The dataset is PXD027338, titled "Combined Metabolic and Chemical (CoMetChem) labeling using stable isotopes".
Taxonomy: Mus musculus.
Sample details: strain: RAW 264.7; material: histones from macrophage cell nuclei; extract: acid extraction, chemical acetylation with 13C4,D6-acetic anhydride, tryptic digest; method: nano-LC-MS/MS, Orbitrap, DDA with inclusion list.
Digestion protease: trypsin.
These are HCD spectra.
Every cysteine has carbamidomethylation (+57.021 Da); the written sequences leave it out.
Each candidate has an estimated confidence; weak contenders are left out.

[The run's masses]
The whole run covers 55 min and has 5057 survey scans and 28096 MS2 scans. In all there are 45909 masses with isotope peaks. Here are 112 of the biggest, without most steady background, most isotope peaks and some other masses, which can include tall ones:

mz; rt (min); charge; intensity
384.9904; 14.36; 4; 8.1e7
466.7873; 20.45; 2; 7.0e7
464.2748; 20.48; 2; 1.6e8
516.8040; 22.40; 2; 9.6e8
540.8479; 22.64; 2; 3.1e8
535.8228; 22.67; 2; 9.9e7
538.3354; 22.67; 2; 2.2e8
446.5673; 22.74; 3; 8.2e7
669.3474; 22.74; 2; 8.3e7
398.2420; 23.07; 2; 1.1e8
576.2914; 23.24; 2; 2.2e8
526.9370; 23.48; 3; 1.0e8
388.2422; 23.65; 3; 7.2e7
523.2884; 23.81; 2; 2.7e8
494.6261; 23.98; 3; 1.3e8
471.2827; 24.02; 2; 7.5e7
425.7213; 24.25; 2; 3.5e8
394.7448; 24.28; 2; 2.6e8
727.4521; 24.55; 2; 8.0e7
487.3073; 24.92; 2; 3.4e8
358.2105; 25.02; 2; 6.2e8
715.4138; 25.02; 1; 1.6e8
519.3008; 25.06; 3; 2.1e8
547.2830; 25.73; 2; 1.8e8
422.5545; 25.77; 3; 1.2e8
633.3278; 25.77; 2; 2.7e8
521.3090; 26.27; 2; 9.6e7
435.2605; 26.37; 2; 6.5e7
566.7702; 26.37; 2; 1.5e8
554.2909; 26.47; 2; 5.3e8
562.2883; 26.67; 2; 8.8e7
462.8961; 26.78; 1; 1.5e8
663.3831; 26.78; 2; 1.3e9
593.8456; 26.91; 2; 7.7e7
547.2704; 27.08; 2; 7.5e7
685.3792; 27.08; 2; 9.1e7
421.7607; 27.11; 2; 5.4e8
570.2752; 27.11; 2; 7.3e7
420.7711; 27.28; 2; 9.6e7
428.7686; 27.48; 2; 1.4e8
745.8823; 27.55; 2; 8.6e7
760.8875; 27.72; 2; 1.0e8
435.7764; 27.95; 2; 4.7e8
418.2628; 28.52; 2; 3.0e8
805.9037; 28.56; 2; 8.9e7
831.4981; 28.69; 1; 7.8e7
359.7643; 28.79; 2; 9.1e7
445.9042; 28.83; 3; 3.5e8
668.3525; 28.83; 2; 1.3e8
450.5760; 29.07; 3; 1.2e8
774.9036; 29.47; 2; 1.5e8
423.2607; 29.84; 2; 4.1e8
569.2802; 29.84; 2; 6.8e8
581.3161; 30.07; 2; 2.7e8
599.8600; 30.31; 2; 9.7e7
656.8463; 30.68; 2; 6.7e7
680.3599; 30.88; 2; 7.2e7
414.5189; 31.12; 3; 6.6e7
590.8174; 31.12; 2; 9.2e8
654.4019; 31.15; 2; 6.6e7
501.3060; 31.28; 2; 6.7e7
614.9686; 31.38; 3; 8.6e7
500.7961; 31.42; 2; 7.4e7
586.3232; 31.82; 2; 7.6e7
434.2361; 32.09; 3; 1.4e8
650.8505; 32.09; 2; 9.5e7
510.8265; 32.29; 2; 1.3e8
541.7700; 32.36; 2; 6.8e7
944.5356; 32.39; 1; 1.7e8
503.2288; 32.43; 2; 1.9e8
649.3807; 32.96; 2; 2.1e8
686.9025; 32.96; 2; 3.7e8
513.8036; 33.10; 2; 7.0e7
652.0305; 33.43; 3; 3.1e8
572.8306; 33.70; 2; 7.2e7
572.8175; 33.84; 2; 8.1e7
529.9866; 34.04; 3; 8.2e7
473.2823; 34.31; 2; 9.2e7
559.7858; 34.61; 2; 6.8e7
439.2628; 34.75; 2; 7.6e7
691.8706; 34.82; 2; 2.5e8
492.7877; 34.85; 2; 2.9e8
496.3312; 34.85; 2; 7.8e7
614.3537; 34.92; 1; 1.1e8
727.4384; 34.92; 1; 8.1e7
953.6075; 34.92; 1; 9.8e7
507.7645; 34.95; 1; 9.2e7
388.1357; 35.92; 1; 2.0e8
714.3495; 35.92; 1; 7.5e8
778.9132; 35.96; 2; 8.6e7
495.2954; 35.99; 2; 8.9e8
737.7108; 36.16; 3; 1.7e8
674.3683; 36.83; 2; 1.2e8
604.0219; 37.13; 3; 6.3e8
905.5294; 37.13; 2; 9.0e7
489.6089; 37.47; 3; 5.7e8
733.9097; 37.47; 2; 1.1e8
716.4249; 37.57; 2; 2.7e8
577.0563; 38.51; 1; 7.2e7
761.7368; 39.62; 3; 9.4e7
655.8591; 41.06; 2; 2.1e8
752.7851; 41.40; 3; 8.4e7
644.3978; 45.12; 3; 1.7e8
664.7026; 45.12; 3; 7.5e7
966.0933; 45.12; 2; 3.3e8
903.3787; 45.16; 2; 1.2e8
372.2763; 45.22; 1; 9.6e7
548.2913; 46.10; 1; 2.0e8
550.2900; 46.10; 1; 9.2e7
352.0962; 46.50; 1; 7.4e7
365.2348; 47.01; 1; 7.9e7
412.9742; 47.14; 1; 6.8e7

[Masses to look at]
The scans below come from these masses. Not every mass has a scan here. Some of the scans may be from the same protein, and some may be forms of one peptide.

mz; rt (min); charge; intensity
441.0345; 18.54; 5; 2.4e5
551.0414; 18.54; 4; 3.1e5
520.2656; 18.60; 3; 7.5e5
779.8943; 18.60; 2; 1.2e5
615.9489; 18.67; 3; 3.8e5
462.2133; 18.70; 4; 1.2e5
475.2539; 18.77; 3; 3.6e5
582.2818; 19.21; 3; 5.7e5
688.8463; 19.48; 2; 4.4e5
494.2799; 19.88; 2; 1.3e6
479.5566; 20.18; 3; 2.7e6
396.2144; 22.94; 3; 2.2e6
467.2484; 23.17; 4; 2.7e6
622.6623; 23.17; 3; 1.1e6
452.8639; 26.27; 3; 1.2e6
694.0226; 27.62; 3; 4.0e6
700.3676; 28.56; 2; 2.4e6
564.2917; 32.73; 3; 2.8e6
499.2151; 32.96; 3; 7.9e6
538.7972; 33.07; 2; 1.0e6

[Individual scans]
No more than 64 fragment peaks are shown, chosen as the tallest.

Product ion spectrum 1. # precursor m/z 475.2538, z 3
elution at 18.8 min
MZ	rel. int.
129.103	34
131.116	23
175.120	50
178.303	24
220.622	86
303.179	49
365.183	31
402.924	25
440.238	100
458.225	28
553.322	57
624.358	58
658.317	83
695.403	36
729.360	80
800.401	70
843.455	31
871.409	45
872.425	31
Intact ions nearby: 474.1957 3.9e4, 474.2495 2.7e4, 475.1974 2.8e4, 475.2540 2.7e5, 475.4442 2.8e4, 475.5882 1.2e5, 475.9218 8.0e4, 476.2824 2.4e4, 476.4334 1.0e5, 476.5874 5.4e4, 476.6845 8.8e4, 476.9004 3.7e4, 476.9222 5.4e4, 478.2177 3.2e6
Peak annotations:
ion	m/z
y4	440.238
y4^2	220.622
b6	658.317
b7	729.360
b8	800.401
y6	624.358
y5	553.322
y1	175.120
y3	303.179
y7	695.403
b7^2	365.183
Likeliest peptide: TRAEAEAAAIHGAR
Probability: 99%
Protein: RNA-binding protein 26 (Rbm26, Q6NZN0)

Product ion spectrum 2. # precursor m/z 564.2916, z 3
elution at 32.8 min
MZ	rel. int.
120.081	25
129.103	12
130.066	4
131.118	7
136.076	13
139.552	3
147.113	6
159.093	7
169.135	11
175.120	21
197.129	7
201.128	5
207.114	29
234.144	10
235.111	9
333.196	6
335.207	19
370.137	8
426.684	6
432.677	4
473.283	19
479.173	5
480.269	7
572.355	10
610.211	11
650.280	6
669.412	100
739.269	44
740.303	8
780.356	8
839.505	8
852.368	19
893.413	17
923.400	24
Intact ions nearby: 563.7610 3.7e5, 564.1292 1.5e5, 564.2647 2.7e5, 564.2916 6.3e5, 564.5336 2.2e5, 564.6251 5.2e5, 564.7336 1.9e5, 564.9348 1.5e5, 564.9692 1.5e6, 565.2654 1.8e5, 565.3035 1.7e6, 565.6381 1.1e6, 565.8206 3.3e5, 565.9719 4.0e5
Peak annotations:
ion	m/z
y6	669.412
b6	739.269
b8	923.400
y1	175.120
y4	473.283
y6^2	335.207
b7	852.368
int(VP-CO)	169.135
b5	610.211
y5	572.355
y8	839.505
b6^2	370.137
int(VP)	197.129
b7^2	426.684
Likeliest peptide: DHDNQEIAVPVANLR
Probability: 99%
Protein: Nucleoplasmin-3 (Npm3, Q9CPP0)

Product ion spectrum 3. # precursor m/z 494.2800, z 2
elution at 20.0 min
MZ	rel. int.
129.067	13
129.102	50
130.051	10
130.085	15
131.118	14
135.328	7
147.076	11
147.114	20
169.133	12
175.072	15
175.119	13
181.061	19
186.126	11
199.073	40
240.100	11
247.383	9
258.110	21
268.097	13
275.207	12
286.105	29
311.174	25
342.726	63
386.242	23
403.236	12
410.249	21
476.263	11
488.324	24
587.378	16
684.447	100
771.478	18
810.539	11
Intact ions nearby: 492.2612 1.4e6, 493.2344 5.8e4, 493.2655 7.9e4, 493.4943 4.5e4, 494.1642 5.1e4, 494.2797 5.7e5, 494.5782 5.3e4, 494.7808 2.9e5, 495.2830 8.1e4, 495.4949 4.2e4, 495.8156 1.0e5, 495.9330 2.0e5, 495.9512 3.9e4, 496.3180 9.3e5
Peak annotations:
ion	m/z
y6	684.447
y6^2	342.726
y1-H2O	129.102
b2-H2O	199.073
b3-H2O	286.105
int(PVN)	311.174
y4	488.324
y7^2	386.242
y1	147.114
y7	771.478
int(SS)	175.072
y1-NH3	130.085
y2	275.207
int(SS-CO)	147.076
b1	130.051
Likeliest peptide: (ac)-SSSPVNVKK
Probability: 99%
Protein: Heterogeneous nuclear ribonucleoprotein U (Hnrnpu, Q8VEK3)

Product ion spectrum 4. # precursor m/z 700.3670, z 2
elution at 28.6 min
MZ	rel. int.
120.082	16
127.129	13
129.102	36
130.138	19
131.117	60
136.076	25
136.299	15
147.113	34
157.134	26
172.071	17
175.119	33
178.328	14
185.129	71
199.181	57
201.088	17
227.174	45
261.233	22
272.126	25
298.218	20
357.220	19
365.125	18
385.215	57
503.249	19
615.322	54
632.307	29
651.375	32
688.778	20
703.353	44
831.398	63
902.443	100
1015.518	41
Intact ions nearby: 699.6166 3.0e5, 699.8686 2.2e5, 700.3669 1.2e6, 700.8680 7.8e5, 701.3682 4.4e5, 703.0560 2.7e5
Peak annotations:
ion	m/z
y8	902.443
b2	185.129
y7	831.398
b4	385.215
y9	1015.518
y1	175.119
y5	632.307
a2	157.134
int(AAE)	272.126
y4	503.249
int(AE)	201.088
Likeliest peptide: IAAEIAQAEEQAR
Probability: 99%
Protein: SWI/SNF-related matrix-associated actin-dependent regulator of chromatin subfamily E member 1 (Smarce1, O54941)

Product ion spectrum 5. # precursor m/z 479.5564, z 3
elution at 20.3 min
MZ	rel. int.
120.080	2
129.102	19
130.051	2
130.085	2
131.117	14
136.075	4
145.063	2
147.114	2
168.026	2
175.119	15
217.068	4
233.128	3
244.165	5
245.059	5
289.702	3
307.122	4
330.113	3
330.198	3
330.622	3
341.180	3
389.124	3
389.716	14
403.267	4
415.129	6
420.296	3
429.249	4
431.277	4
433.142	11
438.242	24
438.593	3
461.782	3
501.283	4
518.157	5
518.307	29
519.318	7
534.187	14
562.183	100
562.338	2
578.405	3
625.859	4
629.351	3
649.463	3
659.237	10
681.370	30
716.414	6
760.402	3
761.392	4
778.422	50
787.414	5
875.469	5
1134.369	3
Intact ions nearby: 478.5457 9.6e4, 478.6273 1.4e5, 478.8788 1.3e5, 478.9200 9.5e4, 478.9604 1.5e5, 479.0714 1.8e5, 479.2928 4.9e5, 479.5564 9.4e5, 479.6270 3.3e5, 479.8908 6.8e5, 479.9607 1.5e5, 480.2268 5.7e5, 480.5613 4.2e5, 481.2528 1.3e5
Peak annotations:
ion	m/z
b5	562.183
y6	778.422
y5	681.370
y4	518.307
y7^2	438.242
y1	175.119
a5	534.187
y6^2	389.716
b4	433.142
b6	659.237
b4-H2O	415.129
y7	875.469
b2	245.059
immonium Y	136.075
y4-NH3	501.283
y6-NH3	761.392
y3	431.277
a2	217.068
Likeliest peptide: M(ox)D(-h2o)STEPPYSQKR
Probability: 80%
Runners-up: M(ox)DST(-h2o)EPPYSQKR (prob. 5%)
Protein: Elongation factor 1-alpha 1 (Eef1a1, P10126)

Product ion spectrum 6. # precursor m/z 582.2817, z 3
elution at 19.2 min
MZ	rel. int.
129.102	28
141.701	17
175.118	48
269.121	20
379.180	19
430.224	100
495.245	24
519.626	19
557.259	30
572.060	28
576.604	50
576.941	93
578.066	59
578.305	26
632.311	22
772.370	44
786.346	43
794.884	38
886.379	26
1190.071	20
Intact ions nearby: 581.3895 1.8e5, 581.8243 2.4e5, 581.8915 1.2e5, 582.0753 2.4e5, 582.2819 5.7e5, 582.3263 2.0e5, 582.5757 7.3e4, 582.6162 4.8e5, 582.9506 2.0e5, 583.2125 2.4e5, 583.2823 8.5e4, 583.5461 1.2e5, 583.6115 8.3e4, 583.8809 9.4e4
Peak annotations:
ion	m/z
y7^2	430.224
prec-NH3^3 isotope	576.941
prec-NH3^3	576.604
y1	175.118
y14-NH3^2	786.346
b5	557.259
b8	886.379
y5	632.311
b7^2	379.180
Likeliest peptide: RAAEEAEEAREQAER
Probability: 90%
Protein: Plectin (Plec, Q9QXS1)

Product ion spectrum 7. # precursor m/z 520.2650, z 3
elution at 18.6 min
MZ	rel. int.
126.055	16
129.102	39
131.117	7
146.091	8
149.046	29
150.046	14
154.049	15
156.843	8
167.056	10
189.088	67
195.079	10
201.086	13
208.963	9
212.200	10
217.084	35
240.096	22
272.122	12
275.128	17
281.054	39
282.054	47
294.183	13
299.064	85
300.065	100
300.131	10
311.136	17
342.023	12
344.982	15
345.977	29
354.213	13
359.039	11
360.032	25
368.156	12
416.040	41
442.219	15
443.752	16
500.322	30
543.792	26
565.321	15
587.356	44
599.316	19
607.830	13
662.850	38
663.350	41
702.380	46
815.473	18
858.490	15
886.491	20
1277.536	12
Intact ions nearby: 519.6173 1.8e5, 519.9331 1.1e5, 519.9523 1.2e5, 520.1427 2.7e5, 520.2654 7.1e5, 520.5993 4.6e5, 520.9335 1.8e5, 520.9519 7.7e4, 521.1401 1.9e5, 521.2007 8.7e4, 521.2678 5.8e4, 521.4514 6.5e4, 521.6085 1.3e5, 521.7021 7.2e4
Peak annotations:
ion	m/z
a2	189.088
y6	702.380
y5	587.356
y12-NH3^2	663.350
y1-H2O	129.102
y12-H2O^2	662.850
b2	217.084
y4	500.322
y10^2	543.792
y8	886.491
y11-NH3^2	599.316
y7	815.473
y8^2	443.752
y11^2	607.830
y5^2	294.183
Likeliest peptide: SEQQAEALDSPQKK
Probability: 99%
Protein: Leucine-rich repeat flightless-interacting protein 1 (Lrrfip1, Q3UZ39)

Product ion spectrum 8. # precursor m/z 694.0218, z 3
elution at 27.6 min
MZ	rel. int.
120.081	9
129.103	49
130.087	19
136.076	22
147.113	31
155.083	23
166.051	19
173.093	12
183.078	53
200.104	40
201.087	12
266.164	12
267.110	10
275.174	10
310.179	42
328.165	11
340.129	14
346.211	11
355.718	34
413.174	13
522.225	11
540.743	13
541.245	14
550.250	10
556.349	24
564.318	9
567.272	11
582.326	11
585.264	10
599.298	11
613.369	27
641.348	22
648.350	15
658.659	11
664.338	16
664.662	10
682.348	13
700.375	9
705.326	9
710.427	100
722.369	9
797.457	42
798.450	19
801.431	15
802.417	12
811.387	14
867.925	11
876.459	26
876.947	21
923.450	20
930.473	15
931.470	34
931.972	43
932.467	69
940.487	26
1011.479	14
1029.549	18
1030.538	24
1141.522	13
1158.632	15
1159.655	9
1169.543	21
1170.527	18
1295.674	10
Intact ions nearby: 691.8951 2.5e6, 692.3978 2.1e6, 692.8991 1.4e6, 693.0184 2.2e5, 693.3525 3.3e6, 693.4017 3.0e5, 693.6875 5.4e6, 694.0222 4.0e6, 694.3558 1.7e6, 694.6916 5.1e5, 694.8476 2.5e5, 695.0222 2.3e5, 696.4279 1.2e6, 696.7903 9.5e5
Peak annotations:
ion	m/z
y8	710.427
y19-NH3^2 isotope	932.467
b2-H2O	183.078
y1-H2O	129.103
y19-NH3^2	931.972
y9	797.457
int(AGA)	200.104
y19-H2O^2	931.470
y8^2	355.718
y1	147.113
y7	613.369
y19^2	940.487
y6	556.349
b19-NH3^2	923.450
y1-NH3	130.087
b11	1170.527
b16^2	811.387
a2	173.093
b2	201.087
b17^2	867.925
y4	346.211
y3	275.174
y14-NH3	1295.674
Likeliest peptide: AEN(deam)QRPAEDSALSPGPLAGAK
Probability: 15%
Runners-up: AENQRPAEDSALSPGPLAGAK as its M+1 isotope (prob. 10%); AENQ(deam)RPAEDSALSPGPLAGAK (prob. 5%)
Protein: Leucine-rich repeat flightless-interacting protein 1 (Lrrfip1, Q3UZ39), if the peptide is right

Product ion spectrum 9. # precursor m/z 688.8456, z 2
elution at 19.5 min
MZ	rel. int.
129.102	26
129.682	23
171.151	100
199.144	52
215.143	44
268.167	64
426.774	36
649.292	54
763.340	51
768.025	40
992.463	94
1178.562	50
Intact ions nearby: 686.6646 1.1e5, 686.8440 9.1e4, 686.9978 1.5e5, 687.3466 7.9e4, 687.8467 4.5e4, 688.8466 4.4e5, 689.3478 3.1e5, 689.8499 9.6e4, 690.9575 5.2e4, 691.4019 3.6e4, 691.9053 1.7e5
Peak annotations:
ion	m/z
a2	171.151
b3-H2O	268.167
y6	649.292
b2	199.144
y7	763.340
y11	1178.562
Likeliest peptide: VVSVTQNSGSENR
Probability: 90%
Protein: Serine protease FAM111A (Fam111a, Q9D2L9)

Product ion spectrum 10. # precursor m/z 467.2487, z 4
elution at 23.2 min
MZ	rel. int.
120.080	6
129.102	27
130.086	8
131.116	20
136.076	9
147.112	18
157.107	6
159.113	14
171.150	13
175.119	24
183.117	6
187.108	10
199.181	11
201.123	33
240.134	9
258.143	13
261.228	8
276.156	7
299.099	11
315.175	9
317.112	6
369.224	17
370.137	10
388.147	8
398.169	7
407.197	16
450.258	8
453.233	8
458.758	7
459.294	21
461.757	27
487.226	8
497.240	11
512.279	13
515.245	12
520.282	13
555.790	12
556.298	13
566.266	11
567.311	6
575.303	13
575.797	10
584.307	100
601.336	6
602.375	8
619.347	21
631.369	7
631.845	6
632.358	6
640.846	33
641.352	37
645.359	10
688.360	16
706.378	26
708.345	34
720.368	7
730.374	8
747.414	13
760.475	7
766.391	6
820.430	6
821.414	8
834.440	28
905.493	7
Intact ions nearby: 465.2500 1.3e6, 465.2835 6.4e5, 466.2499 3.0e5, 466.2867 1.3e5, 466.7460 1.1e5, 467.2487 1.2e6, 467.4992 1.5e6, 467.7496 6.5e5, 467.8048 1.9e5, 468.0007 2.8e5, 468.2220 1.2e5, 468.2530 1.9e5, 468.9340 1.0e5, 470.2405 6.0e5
Peak annotations:
ion	m/z
y10^2	584.307
y11^2 isotope	641.352
y11^2	640.846
y7^2	461.757
y1	175.119
y3	369.224
a2	171.150
int(LGS)	258.143
y8^2	512.279
y10-H2O^2	575.303
y9^2	555.790
b5	515.245
b5-H2O	497.240
int(DNS-H2O)	299.099
y10-NH3^2	575.797
y5-NH3	645.359
int(LGS-H2O)	240.134
immonium Y	136.076
int(DNSA)	388.147
y7-NH3^2	453.233
y1-H2O	157.107
int(DNS)	317.112
y11-H2O^2	631.845
Likeliest peptide: VVDNSALGSTPYHRPPR
Probability: 99%
Protein: Large ribosomal subunit protein uL14m (Mrpl14, Q9D1I6)

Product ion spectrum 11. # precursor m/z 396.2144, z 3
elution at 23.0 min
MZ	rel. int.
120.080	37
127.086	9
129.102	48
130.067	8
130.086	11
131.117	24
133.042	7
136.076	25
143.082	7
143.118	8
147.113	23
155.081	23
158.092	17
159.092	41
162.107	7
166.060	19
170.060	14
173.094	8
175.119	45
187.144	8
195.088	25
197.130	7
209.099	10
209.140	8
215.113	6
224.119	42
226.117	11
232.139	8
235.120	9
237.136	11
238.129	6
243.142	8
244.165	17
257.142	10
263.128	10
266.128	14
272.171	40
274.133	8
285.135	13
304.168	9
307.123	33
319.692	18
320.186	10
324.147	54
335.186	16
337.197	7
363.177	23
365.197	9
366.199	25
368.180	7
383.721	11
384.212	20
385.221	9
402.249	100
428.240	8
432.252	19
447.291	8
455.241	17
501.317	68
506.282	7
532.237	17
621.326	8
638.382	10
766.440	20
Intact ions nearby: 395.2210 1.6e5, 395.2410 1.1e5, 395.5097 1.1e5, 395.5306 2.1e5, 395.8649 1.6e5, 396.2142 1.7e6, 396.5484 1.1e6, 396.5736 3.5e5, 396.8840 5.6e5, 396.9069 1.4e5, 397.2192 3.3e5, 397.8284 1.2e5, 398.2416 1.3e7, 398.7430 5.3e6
Peak annotations:
ion	m/z
y4	402.249
y5	501.317
b2	324.147
y1	175.119
immonium W	159.092
int(HPGA)	363.177
y8	766.440
y9^2	432.252
y6^2	319.692
y1-NH3	158.092
b5-H2O^2	266.128
y8^2	383.721
y6	638.382
int(GAHV)	365.197
y4-NH3	385.221
y2	232.139
y2-NH3	215.113
Likeliest peptide: WHPGAHVGLGR
Probability: 99%
Protein: Large ribosomal subunit protein bL27m (Mrpl27, Q99N92)

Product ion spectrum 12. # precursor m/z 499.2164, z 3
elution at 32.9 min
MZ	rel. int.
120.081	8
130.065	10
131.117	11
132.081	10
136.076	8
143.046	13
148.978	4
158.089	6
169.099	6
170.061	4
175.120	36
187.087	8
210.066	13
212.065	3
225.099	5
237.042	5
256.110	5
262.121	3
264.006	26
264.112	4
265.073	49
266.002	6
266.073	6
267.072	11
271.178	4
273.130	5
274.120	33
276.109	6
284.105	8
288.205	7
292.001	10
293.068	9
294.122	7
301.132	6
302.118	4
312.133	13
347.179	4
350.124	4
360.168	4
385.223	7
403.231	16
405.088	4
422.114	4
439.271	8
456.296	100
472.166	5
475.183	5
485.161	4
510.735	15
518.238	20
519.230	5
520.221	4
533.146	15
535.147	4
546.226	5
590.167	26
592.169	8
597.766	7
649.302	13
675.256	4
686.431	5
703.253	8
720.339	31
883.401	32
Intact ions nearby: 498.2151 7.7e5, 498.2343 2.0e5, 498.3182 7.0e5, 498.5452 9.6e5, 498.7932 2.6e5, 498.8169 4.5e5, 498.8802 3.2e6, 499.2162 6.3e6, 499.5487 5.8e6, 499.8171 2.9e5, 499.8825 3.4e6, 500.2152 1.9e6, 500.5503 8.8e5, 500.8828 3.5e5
Peak annotations:
ion	m/z
y1	175.120
a2	274.120
y7	883.401
y6	720.339
y3	403.231
y8^2	510.735
y5	649.302
int(SSH)	312.133
immonium Y	136.076
b2-H2O	284.105
int(SSH-H2O)	294.122
y3-H2O	385.223
y10^2	597.766
b2	302.118
Likeliest peptide: DWSSHYAMDLDR
Probability: 98%
Protein: 5'-3' exonuclease PLD4 (Pld4, Q8BG07)

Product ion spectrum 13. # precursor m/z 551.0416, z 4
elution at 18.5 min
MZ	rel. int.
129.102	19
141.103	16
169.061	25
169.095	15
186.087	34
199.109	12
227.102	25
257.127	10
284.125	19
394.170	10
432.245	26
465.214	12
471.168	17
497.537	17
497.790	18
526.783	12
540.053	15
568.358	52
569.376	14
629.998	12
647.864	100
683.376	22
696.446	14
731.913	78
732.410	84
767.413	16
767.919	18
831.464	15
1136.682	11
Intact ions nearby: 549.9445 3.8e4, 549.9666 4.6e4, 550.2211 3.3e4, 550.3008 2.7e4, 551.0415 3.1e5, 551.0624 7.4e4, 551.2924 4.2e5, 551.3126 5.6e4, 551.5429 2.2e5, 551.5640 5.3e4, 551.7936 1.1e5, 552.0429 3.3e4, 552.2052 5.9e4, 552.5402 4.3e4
Peak annotations:
ion	m/z
y11^2	647.864
y13^2 isotope	732.410
y13^2	731.913
y5	568.358
b2	186.087
y11^3	432.245
b2-NH3	169.061
int(PE)	227.102
y12^2	683.376
int(GPE)	284.125
y14^2 isotope	767.919
y14^2	767.413
y16^2	831.464
y6	696.446
int(PE-CO)	199.109
y18^3	629.998
b3	257.127
b5-NH3	394.170
Likeliest peptide: GQAGPEGAAPAPEEDKKPKPAR
Probability: 90%
Protein: Hypoxia up-regulated protein 1 (Hyou1, Q9JKR6)

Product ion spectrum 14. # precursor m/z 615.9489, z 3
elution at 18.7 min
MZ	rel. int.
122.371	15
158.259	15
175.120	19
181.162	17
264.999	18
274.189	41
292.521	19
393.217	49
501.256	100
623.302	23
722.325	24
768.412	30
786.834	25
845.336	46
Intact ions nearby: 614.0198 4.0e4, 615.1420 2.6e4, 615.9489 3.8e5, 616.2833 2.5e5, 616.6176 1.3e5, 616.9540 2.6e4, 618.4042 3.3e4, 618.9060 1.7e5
Peak annotations:
ion	m/z
y8^2	501.256
y6^2	393.217
b7	845.336
y2	274.189
y6-NH3	768.412
b13^2	786.834
y10^2	623.302
y1	175.120
Likeliest peptide: EREADEDSEPEREVR
Probability: 90%
Protein: Ubiquitin carboxyl-terminal hydrolase 39 (Usp39, Q3TIX9)

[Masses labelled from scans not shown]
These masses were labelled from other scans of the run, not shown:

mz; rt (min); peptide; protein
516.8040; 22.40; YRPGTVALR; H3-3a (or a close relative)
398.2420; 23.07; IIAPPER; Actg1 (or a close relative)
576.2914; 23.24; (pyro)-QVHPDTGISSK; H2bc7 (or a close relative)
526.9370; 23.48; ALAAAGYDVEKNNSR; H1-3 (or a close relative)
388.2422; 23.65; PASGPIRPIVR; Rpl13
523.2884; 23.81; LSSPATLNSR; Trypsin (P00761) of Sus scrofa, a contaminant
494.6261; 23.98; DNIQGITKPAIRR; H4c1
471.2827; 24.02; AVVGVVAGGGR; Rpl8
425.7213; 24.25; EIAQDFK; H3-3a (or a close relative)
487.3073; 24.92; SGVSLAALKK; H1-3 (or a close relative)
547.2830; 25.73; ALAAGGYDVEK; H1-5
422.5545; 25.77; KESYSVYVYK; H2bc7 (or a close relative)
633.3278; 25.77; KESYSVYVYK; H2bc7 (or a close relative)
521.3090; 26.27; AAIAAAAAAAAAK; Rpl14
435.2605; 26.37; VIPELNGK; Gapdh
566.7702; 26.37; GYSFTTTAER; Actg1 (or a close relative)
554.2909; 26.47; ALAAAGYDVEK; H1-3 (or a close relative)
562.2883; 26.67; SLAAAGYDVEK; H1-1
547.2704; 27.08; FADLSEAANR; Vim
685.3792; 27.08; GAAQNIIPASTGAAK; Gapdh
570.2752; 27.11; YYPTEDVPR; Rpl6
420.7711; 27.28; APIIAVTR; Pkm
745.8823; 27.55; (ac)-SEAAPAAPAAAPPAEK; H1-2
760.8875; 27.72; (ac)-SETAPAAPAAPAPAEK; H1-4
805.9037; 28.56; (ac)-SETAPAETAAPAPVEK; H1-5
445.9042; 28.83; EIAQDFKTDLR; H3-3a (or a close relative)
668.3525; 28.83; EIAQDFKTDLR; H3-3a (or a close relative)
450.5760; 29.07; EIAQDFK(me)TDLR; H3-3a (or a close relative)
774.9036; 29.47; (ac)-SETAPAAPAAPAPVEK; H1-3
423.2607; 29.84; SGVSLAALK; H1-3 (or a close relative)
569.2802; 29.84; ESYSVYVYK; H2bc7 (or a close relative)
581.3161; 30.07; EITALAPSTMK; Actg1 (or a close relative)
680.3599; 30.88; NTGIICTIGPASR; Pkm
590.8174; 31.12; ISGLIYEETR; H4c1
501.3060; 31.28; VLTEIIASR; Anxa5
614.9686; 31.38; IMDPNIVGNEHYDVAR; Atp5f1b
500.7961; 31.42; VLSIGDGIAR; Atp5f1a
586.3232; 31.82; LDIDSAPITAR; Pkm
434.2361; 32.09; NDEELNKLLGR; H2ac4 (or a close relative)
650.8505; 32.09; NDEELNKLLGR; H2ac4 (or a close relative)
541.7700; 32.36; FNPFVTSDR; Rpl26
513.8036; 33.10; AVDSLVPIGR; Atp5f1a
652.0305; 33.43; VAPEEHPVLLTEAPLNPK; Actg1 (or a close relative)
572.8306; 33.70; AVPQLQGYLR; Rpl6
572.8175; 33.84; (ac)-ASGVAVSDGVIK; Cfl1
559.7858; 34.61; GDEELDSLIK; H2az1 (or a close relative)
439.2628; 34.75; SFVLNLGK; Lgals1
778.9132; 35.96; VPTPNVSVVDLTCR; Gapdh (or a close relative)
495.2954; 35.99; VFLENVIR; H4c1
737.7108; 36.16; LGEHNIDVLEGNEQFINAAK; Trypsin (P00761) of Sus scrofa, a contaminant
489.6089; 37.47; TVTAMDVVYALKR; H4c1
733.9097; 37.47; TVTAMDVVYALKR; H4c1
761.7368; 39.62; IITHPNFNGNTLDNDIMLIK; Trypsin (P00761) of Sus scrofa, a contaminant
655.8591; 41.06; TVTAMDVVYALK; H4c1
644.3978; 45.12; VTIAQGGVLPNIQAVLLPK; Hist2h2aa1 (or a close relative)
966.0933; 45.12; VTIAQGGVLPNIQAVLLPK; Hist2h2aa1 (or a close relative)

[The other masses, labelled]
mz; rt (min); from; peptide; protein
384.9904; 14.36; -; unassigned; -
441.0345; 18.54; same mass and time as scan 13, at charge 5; GQAGPEGAAPAPEEDKKPKPAR; Hyou1
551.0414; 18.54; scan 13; GQAGPEGAAPAPEEDKKPKPAR; Hyou1
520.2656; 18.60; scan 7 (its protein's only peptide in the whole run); SEQQAEALDSPQKK; Lrrfip1 (rests on one peptide)
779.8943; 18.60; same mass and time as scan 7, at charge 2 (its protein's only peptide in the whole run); SEQQAEALDSPQKK; Lrrfip1 (rests on one peptide)
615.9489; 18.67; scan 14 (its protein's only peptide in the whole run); EREADEDSEPEREVR; Usp39 (rests on one peptide)
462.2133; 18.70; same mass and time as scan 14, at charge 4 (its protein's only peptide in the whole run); EREADEDSEPEREVR; Usp39 (rests on one peptide)
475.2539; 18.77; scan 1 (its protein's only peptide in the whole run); TRAEAEAAAIHGAR; Rbm26 (rests on one peptide)
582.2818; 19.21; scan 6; RAAEEAEEAREQAER; Plec
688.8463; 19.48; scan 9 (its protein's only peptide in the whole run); VVSVTQNSGSENR; Fam111a (rests on one peptide)
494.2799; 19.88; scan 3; (ac)-SSSPVNVKK; Hnrnpu
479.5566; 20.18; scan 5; M(ox)D(-h2o)STEPPYSQKR (site uncertain); Eef1a1
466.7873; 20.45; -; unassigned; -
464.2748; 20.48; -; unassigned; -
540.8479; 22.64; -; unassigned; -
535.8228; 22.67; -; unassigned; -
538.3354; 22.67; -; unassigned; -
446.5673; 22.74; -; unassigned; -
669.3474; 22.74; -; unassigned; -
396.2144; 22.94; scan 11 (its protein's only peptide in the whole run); WHPGAHVGLGR; Mrpl27 (rests on one peptide)
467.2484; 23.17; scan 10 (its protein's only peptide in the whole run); VVDNSALGSTPYHRPPR; Mrpl14 (rests on one peptide)
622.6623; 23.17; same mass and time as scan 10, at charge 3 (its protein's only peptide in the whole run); VVDNSALGSTPYHRPPR; Mrpl14 (rests on one peptide)
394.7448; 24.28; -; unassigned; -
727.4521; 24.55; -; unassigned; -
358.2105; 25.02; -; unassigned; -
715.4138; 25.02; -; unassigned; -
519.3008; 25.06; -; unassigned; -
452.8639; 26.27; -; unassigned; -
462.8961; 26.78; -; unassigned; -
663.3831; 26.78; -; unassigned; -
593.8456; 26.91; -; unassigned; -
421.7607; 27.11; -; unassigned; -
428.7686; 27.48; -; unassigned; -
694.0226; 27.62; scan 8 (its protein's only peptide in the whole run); AEN(deam)QRPAEDSALSPGPLAGAK (only a guess); Lrrfip1, if the peptide is right (rests on one peptide)
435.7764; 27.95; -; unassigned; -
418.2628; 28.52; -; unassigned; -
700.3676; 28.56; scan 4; IAAEIAQAEEQAR; Smarce1
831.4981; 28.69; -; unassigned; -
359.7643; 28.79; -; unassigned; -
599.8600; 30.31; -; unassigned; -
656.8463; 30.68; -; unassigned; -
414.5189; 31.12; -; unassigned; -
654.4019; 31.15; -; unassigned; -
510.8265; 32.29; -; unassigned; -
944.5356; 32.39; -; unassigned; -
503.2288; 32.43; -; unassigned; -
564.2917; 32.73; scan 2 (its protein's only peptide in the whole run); DHDNQEIAVPVANLR; Npm3 (rests on one peptide)
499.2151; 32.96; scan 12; DWSSHYAMDLDR; Pld4
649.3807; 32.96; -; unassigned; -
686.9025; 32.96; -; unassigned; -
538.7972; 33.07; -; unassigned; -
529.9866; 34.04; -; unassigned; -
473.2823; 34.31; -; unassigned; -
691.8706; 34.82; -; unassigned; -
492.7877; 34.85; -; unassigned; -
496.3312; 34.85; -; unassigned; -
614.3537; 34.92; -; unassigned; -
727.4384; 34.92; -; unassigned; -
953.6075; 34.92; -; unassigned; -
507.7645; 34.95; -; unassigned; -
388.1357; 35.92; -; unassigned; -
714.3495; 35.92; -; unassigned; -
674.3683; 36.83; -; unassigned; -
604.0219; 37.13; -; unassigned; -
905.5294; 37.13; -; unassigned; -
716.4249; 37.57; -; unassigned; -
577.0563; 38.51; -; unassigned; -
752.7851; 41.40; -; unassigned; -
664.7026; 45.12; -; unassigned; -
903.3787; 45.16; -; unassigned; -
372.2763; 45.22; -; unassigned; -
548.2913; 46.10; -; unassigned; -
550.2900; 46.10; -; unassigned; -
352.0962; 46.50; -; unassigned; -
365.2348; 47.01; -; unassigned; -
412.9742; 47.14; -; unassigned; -